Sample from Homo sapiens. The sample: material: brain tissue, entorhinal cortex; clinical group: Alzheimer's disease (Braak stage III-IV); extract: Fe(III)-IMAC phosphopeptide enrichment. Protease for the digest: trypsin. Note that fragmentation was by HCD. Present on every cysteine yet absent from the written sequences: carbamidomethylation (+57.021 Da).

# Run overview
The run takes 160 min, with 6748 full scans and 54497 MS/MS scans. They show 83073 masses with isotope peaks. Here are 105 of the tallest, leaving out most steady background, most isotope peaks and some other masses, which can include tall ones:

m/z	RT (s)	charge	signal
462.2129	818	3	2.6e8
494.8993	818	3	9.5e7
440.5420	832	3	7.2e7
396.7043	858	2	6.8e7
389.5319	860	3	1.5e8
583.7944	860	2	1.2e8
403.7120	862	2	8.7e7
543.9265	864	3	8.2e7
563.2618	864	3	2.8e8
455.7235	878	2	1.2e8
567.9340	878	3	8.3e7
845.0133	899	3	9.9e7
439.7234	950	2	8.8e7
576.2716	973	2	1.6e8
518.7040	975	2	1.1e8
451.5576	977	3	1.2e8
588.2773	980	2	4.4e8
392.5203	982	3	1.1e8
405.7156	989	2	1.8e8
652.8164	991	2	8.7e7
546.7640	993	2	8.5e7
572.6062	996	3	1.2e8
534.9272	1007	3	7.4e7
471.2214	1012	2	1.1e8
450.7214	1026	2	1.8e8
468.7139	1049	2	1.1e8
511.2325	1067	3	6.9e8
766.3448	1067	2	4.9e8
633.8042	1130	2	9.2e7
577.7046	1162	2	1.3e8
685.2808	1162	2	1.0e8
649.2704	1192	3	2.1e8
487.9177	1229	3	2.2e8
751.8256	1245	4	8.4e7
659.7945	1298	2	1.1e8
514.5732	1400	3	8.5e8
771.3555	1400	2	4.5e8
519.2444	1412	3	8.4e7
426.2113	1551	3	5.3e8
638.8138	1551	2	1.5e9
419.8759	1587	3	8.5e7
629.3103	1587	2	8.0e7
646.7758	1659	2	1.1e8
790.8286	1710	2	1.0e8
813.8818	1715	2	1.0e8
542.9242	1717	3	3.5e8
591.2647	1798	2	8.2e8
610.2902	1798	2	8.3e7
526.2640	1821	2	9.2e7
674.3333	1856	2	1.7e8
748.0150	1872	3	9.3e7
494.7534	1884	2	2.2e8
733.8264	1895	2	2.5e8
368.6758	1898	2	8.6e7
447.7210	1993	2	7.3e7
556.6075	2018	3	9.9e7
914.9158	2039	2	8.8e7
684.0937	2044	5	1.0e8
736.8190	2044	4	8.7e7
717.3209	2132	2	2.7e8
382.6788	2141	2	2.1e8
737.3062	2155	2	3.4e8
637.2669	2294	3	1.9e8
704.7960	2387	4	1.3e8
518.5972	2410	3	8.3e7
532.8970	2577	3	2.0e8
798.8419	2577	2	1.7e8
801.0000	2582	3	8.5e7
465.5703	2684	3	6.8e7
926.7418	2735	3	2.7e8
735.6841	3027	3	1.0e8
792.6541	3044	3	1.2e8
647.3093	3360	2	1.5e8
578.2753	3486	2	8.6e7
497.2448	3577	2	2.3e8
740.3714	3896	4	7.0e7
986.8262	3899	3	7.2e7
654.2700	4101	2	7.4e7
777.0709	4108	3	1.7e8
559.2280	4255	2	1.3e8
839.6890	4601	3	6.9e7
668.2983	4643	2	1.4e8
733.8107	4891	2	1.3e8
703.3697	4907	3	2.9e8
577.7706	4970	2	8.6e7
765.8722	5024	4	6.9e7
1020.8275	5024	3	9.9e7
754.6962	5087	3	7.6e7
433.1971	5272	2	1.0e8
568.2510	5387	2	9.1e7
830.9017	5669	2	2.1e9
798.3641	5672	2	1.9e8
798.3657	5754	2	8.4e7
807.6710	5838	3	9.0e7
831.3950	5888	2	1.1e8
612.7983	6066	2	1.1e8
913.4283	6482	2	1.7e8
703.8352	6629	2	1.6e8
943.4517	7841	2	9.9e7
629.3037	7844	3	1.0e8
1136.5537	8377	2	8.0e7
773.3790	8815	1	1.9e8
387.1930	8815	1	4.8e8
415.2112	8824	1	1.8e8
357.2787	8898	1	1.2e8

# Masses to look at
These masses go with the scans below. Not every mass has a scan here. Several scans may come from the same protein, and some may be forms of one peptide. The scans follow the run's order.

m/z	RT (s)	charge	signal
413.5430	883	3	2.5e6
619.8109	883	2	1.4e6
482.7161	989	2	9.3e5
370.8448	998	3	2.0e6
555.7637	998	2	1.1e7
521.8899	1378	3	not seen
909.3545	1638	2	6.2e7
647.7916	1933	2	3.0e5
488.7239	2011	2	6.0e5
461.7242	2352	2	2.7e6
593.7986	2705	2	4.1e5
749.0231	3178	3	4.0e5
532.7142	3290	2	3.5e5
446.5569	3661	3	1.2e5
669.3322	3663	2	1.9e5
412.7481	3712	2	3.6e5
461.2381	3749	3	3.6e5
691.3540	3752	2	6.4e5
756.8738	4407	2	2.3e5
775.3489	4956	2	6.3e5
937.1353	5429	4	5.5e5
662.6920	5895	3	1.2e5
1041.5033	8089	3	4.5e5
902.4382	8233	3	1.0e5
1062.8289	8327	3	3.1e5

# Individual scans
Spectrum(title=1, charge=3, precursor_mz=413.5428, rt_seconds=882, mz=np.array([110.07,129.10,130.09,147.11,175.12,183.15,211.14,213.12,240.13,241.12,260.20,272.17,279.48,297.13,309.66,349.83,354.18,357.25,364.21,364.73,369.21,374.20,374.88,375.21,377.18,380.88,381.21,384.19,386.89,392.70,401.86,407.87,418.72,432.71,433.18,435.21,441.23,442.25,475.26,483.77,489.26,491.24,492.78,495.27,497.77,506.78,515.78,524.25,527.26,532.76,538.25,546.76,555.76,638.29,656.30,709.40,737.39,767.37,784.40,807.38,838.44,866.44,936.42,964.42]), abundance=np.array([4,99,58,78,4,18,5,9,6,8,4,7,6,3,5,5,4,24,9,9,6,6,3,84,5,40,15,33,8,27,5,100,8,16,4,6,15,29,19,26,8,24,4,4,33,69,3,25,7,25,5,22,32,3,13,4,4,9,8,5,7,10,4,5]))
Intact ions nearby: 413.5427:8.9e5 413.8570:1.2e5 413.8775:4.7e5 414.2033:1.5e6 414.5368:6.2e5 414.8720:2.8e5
Peak labels:
ion	m/z
y1-H2O+	129.10
y1-NH3+	130.09
y1+	147.11
internal-PI-CO	183.15
internal-PI	211.14
b2-H2O+	240.13
b2-NH3+	241.12
y2+	260.20
y3+	357.25
precursor-H3PO4+++	380.88
b7-H3PO4++	392.70
precursor-NH3+++	407.87
b7-NH3++	433.18
b8-H3PO4++	441.23
y8-H3PO4++	442.25
y8++	491.24
b9-H3PO4++	497.77
y9-H3PO4++	506.78
y4+	524.25
b9-NH3++	538.25
b9++	546.76
y9++	555.76
b7-H3PO4+	784.40
Peptide call: KETERAS[Phospho]PIK
How sure: 95%
Lower-ranked matches: none found

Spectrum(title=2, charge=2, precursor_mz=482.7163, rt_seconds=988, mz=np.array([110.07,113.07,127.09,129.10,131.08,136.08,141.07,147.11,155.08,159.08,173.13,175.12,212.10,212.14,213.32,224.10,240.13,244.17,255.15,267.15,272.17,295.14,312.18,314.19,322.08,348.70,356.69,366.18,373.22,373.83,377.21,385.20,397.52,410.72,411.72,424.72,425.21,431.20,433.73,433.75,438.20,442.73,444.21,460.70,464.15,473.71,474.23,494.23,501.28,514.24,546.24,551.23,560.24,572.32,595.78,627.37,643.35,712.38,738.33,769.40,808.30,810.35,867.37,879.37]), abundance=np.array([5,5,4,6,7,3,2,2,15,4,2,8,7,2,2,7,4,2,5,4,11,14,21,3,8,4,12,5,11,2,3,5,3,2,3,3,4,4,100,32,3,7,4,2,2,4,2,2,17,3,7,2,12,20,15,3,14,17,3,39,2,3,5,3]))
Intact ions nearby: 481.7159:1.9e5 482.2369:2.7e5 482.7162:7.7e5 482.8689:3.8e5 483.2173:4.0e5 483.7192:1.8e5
Peak labels:
ion	m/z
a2+	127.09
b2+	155.08
y1+	175.12
b3-H3PO4+	224.10
y2-NH3+	255.15
y2+	272.17
b4-H3PO4+	295.14
b3+	322.08
y7-H3PO4++	356.69
b5-H3PO4+	366.18
y3+	373.22
y8-H3PO4++	385.20
precursor-H3PO4++	433.73
b5+	464.15
precursor-H2O++	473.71
b6-H3PO4+	494.23
y4+	501.28
y5+	572.32
y6+	643.35
y7-H3PO4+	712.38
y8-H3PO4+	769.40
y7+	810.35
y8+	867.37
Peptide call: PGS[Phospho]AAQTPR
How sure: 90%
Lower-ranked matches: none found

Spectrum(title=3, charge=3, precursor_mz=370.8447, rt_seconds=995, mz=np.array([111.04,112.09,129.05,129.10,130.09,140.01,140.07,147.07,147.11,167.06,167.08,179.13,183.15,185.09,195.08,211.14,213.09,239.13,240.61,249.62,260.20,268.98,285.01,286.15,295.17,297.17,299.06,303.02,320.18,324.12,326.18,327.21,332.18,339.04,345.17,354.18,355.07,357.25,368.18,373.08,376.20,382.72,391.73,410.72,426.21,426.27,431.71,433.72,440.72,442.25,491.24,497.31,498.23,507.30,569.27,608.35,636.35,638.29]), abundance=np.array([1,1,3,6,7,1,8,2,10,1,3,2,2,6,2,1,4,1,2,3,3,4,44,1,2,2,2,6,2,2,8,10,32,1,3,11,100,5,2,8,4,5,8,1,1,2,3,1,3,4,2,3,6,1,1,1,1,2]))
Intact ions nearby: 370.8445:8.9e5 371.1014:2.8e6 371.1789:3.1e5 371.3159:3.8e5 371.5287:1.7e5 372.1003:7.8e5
Compared with scan 1, the neutral mass is about 128.09 Da lighter. Shared peaks include scan 1's y1+, y2+, y3+ and y8++.
Peak labels:
ion	m/z
immonium R-NH3	112.09
y1-H2O+	129.10
y1-NH3+	130.09
y1+	147.11
y3++	179.13
b2-H2O+	213.09
b4-H2O++	249.62
y2+	260.20
y6-H3PO4++	327.21
y3+	357.25
y6++	376.20
y7-H3PO4++	391.73
y4-H3PO4+	426.27
y7-H2O++	431.71
b8-H3PO4++	433.72
y7++	440.72
y8-H3PO4++	442.25
y8++	491.24
y5-H3PO4+	497.31
b4-H2O+	498.23
b5-H2O+	569.27
Peptide call: ETERAS[Phospho]PIK
How sure: 99%
Lower-ranked matches: none found

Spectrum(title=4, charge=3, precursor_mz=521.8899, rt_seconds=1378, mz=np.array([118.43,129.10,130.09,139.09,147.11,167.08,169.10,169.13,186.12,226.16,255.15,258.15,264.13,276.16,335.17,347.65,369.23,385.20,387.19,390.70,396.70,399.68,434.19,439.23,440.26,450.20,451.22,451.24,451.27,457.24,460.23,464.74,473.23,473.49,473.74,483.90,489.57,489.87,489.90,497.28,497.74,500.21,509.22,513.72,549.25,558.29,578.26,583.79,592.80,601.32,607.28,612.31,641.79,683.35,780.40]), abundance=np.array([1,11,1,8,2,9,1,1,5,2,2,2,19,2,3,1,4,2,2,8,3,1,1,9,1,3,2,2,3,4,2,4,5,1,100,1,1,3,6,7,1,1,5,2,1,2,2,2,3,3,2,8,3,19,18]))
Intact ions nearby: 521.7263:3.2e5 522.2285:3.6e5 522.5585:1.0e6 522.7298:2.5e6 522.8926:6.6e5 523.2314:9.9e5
Peak labels: -
Peptide call: unassigned

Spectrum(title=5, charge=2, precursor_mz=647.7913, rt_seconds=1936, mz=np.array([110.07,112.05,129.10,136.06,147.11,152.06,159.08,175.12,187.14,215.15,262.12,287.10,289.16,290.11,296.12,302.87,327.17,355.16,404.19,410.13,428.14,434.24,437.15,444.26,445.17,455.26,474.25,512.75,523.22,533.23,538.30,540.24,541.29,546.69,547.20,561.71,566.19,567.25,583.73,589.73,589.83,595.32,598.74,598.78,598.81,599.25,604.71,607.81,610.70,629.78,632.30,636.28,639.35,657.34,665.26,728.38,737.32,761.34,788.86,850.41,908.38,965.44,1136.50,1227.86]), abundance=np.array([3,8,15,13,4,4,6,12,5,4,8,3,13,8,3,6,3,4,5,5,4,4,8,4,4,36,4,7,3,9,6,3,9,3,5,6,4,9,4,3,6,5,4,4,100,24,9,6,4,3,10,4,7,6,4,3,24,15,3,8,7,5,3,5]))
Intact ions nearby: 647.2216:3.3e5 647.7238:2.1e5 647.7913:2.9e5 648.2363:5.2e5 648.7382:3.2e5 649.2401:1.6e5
Peak labels:
ion	m/z
y1-H2O+	129.10
y1+	147.11
b2+	159.08
internal-GND	287.10
b5-NH3+	428.14
b5+	445.17
y4+	455.26
y5-H3PO4+	538.30
y9++	540.24
precursor-H3PO4++	598.81
y5+	636.28
y6-H3PO4+	639.35
y6+	737.32
y7+	850.41
y8+	965.44
y10+	1136.50
Peptide call: GTGNDITT[Phospho]PPNK
How sure: 99%
Lower-ranked matches: none found

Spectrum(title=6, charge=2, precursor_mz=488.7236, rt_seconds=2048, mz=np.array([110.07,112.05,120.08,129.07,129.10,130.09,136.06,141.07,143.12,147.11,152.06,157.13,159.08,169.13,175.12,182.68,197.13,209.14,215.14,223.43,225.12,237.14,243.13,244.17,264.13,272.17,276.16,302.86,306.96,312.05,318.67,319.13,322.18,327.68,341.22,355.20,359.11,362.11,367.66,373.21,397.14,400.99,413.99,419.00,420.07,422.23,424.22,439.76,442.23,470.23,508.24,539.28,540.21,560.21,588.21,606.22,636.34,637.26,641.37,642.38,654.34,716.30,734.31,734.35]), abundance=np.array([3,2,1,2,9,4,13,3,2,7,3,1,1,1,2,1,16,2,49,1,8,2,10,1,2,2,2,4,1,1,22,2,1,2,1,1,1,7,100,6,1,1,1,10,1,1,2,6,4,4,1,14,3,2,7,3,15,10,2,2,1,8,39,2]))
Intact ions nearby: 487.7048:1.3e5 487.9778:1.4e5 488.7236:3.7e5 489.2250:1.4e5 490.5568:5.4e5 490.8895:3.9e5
Peak labels:
ion	m/z
y1-H2O+	129.10
y1-NH3+	130.09
y1+	147.11
a2+	215.14
b2-H2O+	225.12
b2+	243.13
y2+	276.16
y6-H3PO4++	318.67
y5++	319.13
b3-H2O+	322.18
y3-H2O+	355.20
internal-PPS[Phospho]	362.11
y6++	367.66
y3+	373.21
y4-H3PO4+	442.23
y5-H3PO4+	539.28
y4+	540.21
internal-PPS[Phospho]PE	588.21
y6-H3PO4+	636.34
y5+	637.26
y6-H2O+	716.30
y6+	734.31
Peptide call: ELPPS[Phospho]PEK
How sure: 99%
Lower-ranked matches: none found

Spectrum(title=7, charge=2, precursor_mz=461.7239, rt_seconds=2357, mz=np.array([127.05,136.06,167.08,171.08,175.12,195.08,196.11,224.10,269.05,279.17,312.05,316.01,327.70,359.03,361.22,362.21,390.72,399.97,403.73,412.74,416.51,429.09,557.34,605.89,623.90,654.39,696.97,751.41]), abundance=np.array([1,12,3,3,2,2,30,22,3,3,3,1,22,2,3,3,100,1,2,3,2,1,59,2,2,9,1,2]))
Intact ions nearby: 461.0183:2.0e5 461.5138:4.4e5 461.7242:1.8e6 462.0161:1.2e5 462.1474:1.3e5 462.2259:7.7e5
Peak labels:
ion	m/z
b2-H3PO4+	171.08
y1+	175.12
b2+	269.05
y5++	279.17
y6++	327.70
y3+	361.22
y7-H3PO4++	362.21
precursor-H3PO4++	412.74
y5+	557.34
y6+	654.39
Peptide call: TS[Phospho]PPVSVR
How sure: 98%
Lower-ranked matches: none found

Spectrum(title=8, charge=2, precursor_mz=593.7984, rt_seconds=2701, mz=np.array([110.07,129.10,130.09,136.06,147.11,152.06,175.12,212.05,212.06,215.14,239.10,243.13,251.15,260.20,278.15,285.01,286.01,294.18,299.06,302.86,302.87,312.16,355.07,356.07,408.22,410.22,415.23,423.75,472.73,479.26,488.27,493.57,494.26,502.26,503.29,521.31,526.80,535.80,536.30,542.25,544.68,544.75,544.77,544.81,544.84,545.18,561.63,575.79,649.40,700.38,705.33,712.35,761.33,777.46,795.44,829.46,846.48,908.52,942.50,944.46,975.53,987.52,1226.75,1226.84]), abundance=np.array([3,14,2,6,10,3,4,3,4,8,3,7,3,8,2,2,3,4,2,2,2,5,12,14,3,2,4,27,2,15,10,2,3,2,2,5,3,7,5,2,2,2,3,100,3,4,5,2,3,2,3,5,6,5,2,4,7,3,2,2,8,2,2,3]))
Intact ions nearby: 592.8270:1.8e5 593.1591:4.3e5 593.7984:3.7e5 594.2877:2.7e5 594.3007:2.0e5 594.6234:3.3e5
Peak labels:
ion	m/z
y1-H2O+	129.10
y1-NH3+	130.09
y1+	147.11
a2+	215.14
b2+	243.13
y2+	294.18
b3-H3PO4+	312.16
y3+	408.22
y7-H3PO4++	423.75
y7++	472.73
y8-H3PO4++	488.27
y4+	521.31
precursor-H3PO4++	544.81
y5+	649.40
y6+	777.46
b7-H3PO4+	795.44
y7-H3PO4+	846.48
b8-H3PO4+	942.50
y7+	944.46
y8-H3PO4+	975.53
Peptide call: IES[Phospho]QKLNFK
How sure: 99%
Lower-ranked matches: none found

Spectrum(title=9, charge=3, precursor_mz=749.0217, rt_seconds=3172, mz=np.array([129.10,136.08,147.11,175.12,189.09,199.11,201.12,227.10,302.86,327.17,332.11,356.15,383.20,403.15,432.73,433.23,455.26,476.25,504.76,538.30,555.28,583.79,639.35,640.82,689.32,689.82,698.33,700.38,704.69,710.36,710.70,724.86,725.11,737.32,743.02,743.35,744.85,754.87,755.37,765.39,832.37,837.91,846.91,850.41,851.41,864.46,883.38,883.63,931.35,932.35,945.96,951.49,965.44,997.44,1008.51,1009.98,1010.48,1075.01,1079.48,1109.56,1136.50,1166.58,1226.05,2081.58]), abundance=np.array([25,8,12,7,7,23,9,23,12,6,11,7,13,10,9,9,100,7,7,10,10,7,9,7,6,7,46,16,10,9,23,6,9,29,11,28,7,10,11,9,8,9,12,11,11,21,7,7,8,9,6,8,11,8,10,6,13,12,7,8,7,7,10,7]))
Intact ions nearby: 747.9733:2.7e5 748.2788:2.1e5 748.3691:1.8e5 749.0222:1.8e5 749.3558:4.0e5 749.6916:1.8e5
Against scan 5, this peptide measures about 950.48 Da heavier. Recurring here: that scan's y1+, y4+, y6+, y7+, y8+ and y10+. Shifted by that mass: scan 5's b2+ to 1109.56 (b11+ here).
Peak labels:
ion	m/z
y1-H2O+	129.10
y1+	147.11
a2+	199.11
b2+	227.10
b3+	356.15
b7++	383.20
b8++	432.73
b8++ iso1	433.23
y4+	455.26
b9++	476.25
b10++	504.76
y5-H3PO4+	538.30
b11++	555.28
b12++	583.79
y6-H3PO4+	639.35
b13++	640.82
b14-H2O++	689.32
b14-NH3++	689.82
b14++	698.33
y6+	737.32
precursor-H2O+++	743.02
precursor-NH3+++	743.35
b15++	754.87
b15++ iso1	755.37
b7+	765.39
b17-H3PO4++	846.91
y7+	850.41
y7+ iso1	851.41
b8+	864.46
b9+	951.49
y8+	965.44
b10+	1008.51
y19++	1009.98
y19++ iso1	1010.48
y9+	1079.48
b11+	1109.56
y10+	1136.50
b12+	1166.58
Peptide call: PEEGRPVVSGTGNDITT[Phospho]PPNK
How sure: 95%
Lower-ranked matches: PEEGRPVVSGTGNDIT[Phospho]TPPNK [5%]
Localization is not certain.

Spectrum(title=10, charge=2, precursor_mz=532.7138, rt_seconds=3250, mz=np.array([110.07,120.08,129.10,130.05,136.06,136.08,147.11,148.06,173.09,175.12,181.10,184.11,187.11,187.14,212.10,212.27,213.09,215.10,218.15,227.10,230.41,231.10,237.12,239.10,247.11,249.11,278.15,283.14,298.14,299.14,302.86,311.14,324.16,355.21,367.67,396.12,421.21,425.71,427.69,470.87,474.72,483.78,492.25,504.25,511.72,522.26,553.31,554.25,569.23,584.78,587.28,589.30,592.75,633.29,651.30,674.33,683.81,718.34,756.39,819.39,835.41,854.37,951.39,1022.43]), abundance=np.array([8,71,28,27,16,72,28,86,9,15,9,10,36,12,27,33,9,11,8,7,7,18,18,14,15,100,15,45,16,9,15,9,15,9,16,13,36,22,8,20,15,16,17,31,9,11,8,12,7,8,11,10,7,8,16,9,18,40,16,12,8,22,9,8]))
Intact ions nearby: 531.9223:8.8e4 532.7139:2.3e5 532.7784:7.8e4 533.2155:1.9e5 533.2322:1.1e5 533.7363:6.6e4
Peak labels:
ion	m/z
y1-H2O+	130.05
y1+	148.06
a2+	187.11
b2+	215.10
y2-H2O+	231.10
y2+	249.11
b3-H3PO4+	298.14
internal-PPE	324.16
b3+	396.12
internal-PPPE	421.21
b5-H3PO4+	492.25
internal-PPPET	522.26
y5-H2O+	554.25
b6-H3PO4+	589.30
y6-H2O+	651.30
b7-H3PO4+	718.34
b8-H3PO4+	819.39
Peptide call: DVT[Phospho]PPPETE
How sure: 99%
Lower-ranked matches: none found

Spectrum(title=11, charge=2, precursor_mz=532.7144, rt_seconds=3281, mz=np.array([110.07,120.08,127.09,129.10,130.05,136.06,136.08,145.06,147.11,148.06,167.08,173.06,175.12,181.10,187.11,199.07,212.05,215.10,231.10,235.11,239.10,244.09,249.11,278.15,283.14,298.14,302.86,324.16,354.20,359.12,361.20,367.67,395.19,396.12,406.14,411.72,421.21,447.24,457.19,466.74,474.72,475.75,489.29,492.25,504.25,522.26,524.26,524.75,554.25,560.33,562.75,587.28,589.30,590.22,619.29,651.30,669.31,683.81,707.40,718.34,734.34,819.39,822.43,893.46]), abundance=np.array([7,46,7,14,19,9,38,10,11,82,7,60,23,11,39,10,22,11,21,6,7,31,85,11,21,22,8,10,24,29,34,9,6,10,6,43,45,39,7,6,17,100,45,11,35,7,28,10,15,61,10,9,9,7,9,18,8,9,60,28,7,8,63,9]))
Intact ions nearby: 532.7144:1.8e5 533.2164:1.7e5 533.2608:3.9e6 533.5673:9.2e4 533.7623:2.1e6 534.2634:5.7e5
The same precursor as scan 10. Recurring here: that scan's b2+, b3+, y1+ and y2+.
Peak labels:
ion	m/z
y1-H2O+	130.05
y1+	148.06
a2+	187.11
b2+	215.10
y2-H2O+	231.10
y2+	249.11
b3-H3PO4+	298.14
internal-PPE	324.16
b4-H3PO4+	395.19
b3+	396.12
internal-PPPE	421.21
y4-H2O+	457.19
b5-H3PO4+	492.25
internal-PPPET	522.26
y5-H2O+	554.25
b6-H3PO4+	589.30
b5+	590.22
y6-H2O+	651.30
y6+	669.31
b7-H3PO4+	718.34
b8-H3PO4+	819.39
Peptide call: DVT[Phospho]PPPETE
How sure: 99%
Lower-ranked matches: none found

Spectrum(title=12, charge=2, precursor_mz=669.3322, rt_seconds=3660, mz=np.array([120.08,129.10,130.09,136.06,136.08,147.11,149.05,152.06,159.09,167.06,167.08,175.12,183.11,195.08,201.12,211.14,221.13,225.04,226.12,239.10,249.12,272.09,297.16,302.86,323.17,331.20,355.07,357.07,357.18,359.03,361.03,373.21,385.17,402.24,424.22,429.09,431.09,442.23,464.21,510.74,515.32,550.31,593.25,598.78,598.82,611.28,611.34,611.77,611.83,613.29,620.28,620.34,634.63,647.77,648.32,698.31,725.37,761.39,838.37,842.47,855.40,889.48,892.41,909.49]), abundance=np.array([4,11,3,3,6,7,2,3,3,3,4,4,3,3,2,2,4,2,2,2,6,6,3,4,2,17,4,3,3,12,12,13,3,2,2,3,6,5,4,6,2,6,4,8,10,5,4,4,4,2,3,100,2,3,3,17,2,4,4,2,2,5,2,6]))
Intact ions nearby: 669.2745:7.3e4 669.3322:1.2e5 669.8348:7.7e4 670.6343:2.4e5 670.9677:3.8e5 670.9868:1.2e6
Peak labels:
ion	m/z
y1-H2O+	129.10
y1-NH3+	130.09
y1+	147.11
y3+	331.20
y4+	402.24
y5+	515.32
y10++	550.31
precursor-H3PO4++	620.34
b7-H3PO4+	725.37
y7+	761.39
y8+	889.48
b9-H3PO4+	909.49
Peptide call: AS[Phospho]PIKMDLAPSK
How sure: 99%
Lower-ranked matches: none found

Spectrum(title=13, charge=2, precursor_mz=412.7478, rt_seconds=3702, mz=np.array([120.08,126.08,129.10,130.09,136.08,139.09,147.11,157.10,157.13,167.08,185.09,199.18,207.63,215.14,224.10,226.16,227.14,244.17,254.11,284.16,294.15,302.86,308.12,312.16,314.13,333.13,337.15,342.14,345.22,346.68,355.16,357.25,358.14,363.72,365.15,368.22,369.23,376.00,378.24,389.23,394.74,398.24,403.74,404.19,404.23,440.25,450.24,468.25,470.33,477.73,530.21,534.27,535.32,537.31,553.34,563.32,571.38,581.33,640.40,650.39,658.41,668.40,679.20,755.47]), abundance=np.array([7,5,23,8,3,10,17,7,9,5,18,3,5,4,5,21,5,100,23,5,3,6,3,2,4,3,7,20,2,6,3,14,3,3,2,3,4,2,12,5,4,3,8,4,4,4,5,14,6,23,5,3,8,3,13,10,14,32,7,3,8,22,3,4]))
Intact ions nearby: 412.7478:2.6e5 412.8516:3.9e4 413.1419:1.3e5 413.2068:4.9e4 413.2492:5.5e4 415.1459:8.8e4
Peak labels:
ion	m/z
y1-H2O+	129.10
y1-NH3+	130.09
a2+	139.09
y1+	147.11
internal-PS-CO	157.10
b2+	167.08
internal-PS	185.09
internal-TL	215.14
y2-H2O+	226.16
y2-NH3+	227.14
y2+	244.17
b3+	254.11
b4-H2O+	337.15
b4+	355.16
y3+	357.25
y7-H2O++	369.23
y7++	378.24
precursor-H2O++	403.74
precursor-NH3++	404.23
a5+	440.25
b5-H2O+	450.24
b5+	468.25
y4+	470.33
a6+	553.34
b6-H2O+	563.32
y5+	571.38
b6+	581.33
y6-H2O+	640.40
y6+	658.41
y7+	755.47
Peptide call: S[Dehydrated]PSTLLPK
How sure: 90%
Lower-ranked matches: none found

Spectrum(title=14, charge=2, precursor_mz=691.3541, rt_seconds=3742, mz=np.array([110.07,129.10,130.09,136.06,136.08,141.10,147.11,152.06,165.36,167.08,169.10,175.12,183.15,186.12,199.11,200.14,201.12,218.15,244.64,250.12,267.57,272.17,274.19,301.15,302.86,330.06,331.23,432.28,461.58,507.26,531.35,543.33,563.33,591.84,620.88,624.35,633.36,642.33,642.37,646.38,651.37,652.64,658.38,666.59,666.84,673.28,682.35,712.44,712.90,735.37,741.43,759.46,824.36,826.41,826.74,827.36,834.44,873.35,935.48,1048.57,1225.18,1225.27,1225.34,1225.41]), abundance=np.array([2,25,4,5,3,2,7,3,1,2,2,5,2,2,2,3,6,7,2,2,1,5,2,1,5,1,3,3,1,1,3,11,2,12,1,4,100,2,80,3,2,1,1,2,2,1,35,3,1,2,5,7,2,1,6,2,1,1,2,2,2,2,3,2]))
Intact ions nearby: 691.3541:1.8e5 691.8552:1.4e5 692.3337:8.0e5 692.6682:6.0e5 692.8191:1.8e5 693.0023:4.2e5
Peak labels:
ion	m/z
y1-H2O+	129.10
y1-NH3+	130.09
y1+	147.11
internal-PT	199.11
y2-H2O+	200.14
y2-NH3+	201.12
y2+	218.15
y3+	331.23
y4+	432.28
y5+	531.35
y10++	543.33
precursor-H3PO4++	642.37
y6+	646.38
precursor-H2O++	682.35
y7+	759.46
Peptide call: ES[Phospho]PTKLDVTLAK
How sure: 98%
Lower-ranked matches: none found

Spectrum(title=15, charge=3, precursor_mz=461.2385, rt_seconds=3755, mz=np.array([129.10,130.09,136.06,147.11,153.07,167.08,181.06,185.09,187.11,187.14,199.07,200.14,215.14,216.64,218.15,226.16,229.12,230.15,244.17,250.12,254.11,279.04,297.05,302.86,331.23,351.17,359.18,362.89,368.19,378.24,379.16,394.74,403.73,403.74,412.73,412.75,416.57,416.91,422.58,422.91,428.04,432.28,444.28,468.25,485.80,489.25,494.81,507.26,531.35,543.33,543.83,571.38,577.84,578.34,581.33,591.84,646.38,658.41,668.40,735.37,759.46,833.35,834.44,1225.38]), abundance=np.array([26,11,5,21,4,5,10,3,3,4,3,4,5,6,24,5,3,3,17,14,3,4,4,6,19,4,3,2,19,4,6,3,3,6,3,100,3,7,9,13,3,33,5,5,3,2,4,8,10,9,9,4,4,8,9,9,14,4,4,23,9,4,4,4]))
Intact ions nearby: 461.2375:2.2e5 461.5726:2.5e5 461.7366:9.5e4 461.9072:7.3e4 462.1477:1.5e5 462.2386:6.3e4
Same neutral mass as scan 14, at another charge and at about the same time. Recurring here: that scan's y1+, y2+, y3+, y4+, y5+, y6+, y7+ and y10++.
Peak labels:
ion	m/z
y1-H2O+	129.10
y1-NH3+	130.09
y1+	147.11
b2-H3PO4+	199.07
y2-H2O+	200.14
y4++	216.64
y2+	218.15
b2-H2O+	279.04
b2+	297.05
y3+	331.23
y4+	432.28
y8++	444.28
y9-H2O++	485.80
y9++	494.81
y5+	531.35
y10++	543.33
y10++ iso1	543.83
y11-H3PO4++	577.84
y6+	646.38
y7+	759.46
b7-H2O+	833.35
Peptide call: ES[Phospho]PTKLDVTLAK
How sure: 99%
Lower-ranked matches: none found

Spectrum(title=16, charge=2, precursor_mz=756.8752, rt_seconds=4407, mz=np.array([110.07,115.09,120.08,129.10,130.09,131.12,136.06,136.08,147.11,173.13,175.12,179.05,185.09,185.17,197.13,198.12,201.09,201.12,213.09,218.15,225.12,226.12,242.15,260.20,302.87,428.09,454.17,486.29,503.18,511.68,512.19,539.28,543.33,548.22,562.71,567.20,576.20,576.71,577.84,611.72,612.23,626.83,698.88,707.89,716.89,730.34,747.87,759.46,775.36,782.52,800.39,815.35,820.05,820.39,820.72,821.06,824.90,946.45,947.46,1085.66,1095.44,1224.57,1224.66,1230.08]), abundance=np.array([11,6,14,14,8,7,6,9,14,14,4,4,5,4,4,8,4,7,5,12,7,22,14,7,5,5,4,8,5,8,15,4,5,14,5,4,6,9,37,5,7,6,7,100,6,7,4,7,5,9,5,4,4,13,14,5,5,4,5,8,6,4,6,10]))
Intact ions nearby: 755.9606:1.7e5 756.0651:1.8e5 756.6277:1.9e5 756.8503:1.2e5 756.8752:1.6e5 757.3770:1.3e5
Relative to scan 15, the neutral mass is about 131.04 Da heavier. Shared peaks include scan 15's y1+, y2+, y7+ and y10++. Moved by the same mass: that scan's b2+ to 428.09 (b3+ here).
Peak labels:
ion	m/z
y1-H2O+	129.10
y1-NH3+	130.09
y1+	147.11
y2-NH3+	201.12
y2+	218.15
b3+	428.09
y9-NH3++	486.29
y10++	543.33
y11-H3PO4++	577.84
y11++	626.83
precursor-H3PO4++	707.89
precursor-H2O++	747.87
y7+	759.46
y10+	1085.66
Peptide call: MES[Phospho]PTKLDVTLAK
How sure: 60%
Lower-ranked matches: none found

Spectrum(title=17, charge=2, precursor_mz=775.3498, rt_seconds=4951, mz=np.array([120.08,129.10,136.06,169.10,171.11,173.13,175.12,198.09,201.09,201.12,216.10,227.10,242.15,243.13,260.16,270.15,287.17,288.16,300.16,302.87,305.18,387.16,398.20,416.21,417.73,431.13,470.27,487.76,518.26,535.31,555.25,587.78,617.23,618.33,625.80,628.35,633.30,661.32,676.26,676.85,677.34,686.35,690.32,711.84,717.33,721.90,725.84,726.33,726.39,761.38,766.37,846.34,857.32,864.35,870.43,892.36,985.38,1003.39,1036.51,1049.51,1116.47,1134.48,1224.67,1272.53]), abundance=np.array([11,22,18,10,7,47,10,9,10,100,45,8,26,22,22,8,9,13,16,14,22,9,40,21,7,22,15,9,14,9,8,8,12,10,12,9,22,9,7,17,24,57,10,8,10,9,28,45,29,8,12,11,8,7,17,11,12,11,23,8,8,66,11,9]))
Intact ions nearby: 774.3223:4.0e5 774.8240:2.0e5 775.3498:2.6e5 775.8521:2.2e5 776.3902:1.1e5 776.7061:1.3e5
Peak labels:
ion	m/z
internal-PA	169.10
a2+	173.13
internal-SQ-H2O	198.09
b2+	201.12
internal-SQ	216.10
y2-H2O+	242.15
y2-NH3+	243.13
y2+	260.16
b3-H2O+	270.15
b3+	288.16
b4-H2O+	398.20
b4+	416.21
y6+	518.26
internal-PS[Phospho]PSPA	617.23
y8+	686.35
b8-H3PO4+	766.37
b8-H2O+	846.34
b8+	864.35
y10+	870.43
y12-H3PO4+	1036.51
y12-H2O+	1116.47
y12+	1134.48
b14-H2O+	1272.53
Peptide call: SLSQPS[Phospho]PSPAGGGSQL
How sure: 85%
Lower-ranked matches: none found

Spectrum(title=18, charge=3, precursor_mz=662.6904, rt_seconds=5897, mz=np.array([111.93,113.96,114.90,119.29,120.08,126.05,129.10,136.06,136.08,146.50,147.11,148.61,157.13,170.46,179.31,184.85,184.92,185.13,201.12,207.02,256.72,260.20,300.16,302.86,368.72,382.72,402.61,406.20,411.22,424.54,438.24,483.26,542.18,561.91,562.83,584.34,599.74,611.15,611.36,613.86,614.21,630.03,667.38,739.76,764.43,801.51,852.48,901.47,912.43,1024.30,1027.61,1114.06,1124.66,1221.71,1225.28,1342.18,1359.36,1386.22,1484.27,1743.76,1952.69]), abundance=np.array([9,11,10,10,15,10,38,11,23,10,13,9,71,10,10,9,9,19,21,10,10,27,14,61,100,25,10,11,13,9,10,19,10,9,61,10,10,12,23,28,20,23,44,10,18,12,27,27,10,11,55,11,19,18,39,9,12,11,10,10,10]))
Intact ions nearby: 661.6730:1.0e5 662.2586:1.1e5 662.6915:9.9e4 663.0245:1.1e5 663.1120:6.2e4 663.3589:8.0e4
Peak labels:
ion	m/z
y1-H2O+	129.10
y1+	147.11
a2+	157.13
b2+	185.13
y2+	260.20
b8-H3PO4++	382.72
y10++	562.83
b6+	584.34
y11++	611.36
precursor-H3PO4+++	630.03
b7-H3PO4+	667.38
b8-H3PO4+	764.43
y7+	801.51
y16-H3PO4++	852.48
y16++	901.47
y9+	1027.61
y10+	1124.66
y11+	1221.71
Peptide call: ALGKDVT[Phospho]PPPETEVVLIK
How sure: 90%
Lower-ranked matches: none found

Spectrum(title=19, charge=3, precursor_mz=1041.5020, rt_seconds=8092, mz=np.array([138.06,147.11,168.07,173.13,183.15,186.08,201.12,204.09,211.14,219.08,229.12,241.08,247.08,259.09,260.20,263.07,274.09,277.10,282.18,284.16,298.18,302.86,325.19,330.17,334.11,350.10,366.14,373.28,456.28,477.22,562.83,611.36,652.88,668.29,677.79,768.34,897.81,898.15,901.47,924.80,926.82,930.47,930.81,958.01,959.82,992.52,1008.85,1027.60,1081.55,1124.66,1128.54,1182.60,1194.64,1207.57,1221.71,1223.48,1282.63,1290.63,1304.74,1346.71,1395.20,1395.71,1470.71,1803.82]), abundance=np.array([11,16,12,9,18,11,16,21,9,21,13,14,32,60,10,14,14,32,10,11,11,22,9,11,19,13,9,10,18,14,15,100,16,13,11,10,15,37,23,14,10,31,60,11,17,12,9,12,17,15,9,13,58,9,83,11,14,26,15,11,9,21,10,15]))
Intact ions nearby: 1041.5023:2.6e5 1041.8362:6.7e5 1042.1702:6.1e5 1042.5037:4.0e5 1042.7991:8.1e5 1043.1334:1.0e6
Compared with scan 18, this peptide measures about 1136.43 Da heavier. Recurring here: that scan's y1+, y2+, y9+, y10+, y10++, y11+, y11++ and y16++.
Peak labels:
ion	m/z
y1+	147.11
a2+	219.08
b2+	247.08
y2+	260.20
internal-SPL	298.18
internal-LSE	330.17
b3+	334.11
y3+	373.28
y10++	562.83
y11++	611.36
y12-H3PO4++	652.88
y16++	901.47
y25+++	930.47
y25+++ iso1	930.81
y17++	958.01
precursor-H3PO4+++	1008.85
y9+	1027.60
y10+	1124.66
y11+	1221.71
y12-H3PO4+	1304.74
y25++	1395.20
y25++ iso1	1395.71
b17-H3PO4+	1803.82
Peptide call: DMSPLSETEM[Oxidation]ALGKDVT[Phospho]PPPETEVVLIK
How sure: 75%
Lower-ranked matches: DM[Oxidation]SPLSETEMALGKDVT[Phospho]PPPETEVVLIK [15%]
Localization is not certain.

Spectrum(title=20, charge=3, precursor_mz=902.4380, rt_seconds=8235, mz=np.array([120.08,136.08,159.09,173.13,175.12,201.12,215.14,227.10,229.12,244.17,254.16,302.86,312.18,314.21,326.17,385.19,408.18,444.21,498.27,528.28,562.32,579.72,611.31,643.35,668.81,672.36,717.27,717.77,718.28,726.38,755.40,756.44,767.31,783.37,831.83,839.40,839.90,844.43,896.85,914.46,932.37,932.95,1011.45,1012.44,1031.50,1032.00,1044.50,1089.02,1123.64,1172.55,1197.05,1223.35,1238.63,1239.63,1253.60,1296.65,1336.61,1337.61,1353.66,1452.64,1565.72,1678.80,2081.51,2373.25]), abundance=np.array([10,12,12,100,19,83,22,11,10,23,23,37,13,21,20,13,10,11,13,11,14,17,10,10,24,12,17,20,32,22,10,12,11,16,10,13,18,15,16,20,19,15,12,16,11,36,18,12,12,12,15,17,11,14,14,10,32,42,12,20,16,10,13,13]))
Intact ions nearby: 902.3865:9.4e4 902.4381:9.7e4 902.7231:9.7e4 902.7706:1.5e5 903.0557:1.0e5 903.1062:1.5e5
Peak labels:
ion	m/z
immonium F	120.08
immonium W	159.09
a2+	173.13
y1+	175.12
b2+	201.12
y2+	312.18
b3+	314.21
internal-IDP	326.17
internal-PTW	385.19
internal-LTDN	444.21
internal-PTWI	498.27
internal-WIID	528.28
y11++	668.81
y5+	672.36
internal-PTWIID	726.38
y6-H3PO4+	755.40
y14++	839.40
y14++ iso1	839.90
y8+	1011.45
y17++	1031.50
y11-H3PO4+	1238.63
y11-H3PO4+ iso1	1239.63
y11+	1336.61
y11+ iso1	1337.61
y12-H3PO4+	1353.66
Peptide call: SILTDNPTWIIDPIDGTT[Phospho]NFVHR
How sure: 95%
Lower-ranked matches: none found

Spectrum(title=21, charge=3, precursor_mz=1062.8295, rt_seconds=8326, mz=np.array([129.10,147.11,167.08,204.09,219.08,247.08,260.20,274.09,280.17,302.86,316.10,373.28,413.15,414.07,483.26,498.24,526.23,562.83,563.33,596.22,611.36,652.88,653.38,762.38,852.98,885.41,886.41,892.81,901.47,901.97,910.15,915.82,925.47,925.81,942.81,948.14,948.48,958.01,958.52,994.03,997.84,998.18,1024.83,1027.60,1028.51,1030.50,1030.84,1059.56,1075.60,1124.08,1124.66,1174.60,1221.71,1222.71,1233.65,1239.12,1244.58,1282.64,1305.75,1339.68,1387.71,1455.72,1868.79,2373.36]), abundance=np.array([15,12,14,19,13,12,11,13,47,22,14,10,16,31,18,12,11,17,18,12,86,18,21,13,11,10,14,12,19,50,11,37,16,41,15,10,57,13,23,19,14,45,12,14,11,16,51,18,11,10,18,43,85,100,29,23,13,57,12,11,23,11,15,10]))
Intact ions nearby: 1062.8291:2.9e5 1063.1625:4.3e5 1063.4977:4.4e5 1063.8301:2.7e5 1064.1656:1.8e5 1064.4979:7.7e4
Against scan 18, the neutral mass is about 1200.42 Da heavier. Recurring here: scan 18's y1+, y2+, y9+, y10+, y10++, y11+, y11++ and y16++.
Peak labels:
ion	m/z
y1-H2O+	129.10
y1+	147.11
a2+	219.08
b2+	247.08
y2+	260.20
b3-H3PO4+	316.10
y3+	373.28
b4-H3PO4+	413.15
b3+	414.07
b5-H3PO4+	526.23
y10++	562.83
y10++ iso1	563.33
y11++	611.36
y12-H3PO4++	652.88
y12-H3PO4++ iso1	653.38
y16++	901.47
y17++	958.01
y17++ iso1	958.52
y9+	1027.60
y10+	1124.66
y11+	1221.71
y11+ iso1	1222.71
Peptide call: DMS[Phospho]PLSETEMALGKDVT[Phospho]PPPETEVVLIK
How sure: 90%
Lower-ranked matches: none found

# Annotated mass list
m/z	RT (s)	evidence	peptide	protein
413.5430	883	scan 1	KETERAS[Phospho]PIK	MAP4
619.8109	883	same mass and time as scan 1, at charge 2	KETERAS[Phospho]PIK	MAP4
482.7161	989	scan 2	PGS[Phospho]AAQTPR	CRMP1
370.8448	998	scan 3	ETERAS[Phospho]PIK	MAP4
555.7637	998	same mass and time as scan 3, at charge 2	ETERAS[Phospho]PIK	MAP4
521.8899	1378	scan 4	unassigned	-
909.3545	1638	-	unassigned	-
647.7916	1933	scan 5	GTGNDITT[Phospho]PPNK	MAP4
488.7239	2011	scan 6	ELPPS[Phospho]PEK	MAP4
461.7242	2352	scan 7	TS[Phospho]PPVSVR	SNPH
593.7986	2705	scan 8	IES[Phospho]QKLNFK	MAP4
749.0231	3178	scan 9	PEEGRPVVSGTGNDITT[Phospho]PPNK (site uncertain)	MAP4
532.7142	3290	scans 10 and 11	DVT[Phospho]PPPETE	MAP4
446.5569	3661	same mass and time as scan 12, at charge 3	AS[Phospho]PIKMDLAPSK	MAP4
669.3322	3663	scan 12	AS[Phospho]PIKMDLAPSK	MAP4
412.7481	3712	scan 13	S[Dehydrated]PSTLLPK	MAP4
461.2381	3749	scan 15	ES[Phospho]PTKLDVTLAK	MAP4
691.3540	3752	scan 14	ES[Phospho]PTKLDVTLAK	MAP4
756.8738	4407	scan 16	MES[Phospho]PTKLDVTLAK (uncertain)	MAP4, if the peptide is right
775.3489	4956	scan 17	SLSQPS[Phospho]PSPAGGGSQL	SNPH
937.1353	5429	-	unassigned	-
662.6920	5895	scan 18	ALGKDVT[Phospho]PPPETEVVLIK	MAP4
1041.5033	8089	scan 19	DMSPLSETEM[Oxidation]ALGKDVT[Phospho]PPPETEVVLIK (site uncertain)	MAP4
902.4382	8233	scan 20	SILTDNPTWIIDPIDGTT[Phospho]NFVHR	IMPA1
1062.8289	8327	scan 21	DMS[Phospho]PLSETEMALGKDVT[Phospho]PPPETEVVLIK	MAP4

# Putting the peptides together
- Scans 1, 3, 5, 6, 8, 9, 10, 11, 12, 13, 14, 15, 18, 19 and 21: 12 peptides of Microtubule-associated protein 4 (MAP4, P27816). These scans cover residues 279-290, 352-368, 505-532, 671-699, 825-832 and 1056-1064 of its 1152 residues. Scan 16 may belong here too.
- Scans 7 and 17: 2 peptides of Syntaphilin (SNPH, O15079). These scans cover residues 19-26 and 479-494 of its 494 residues.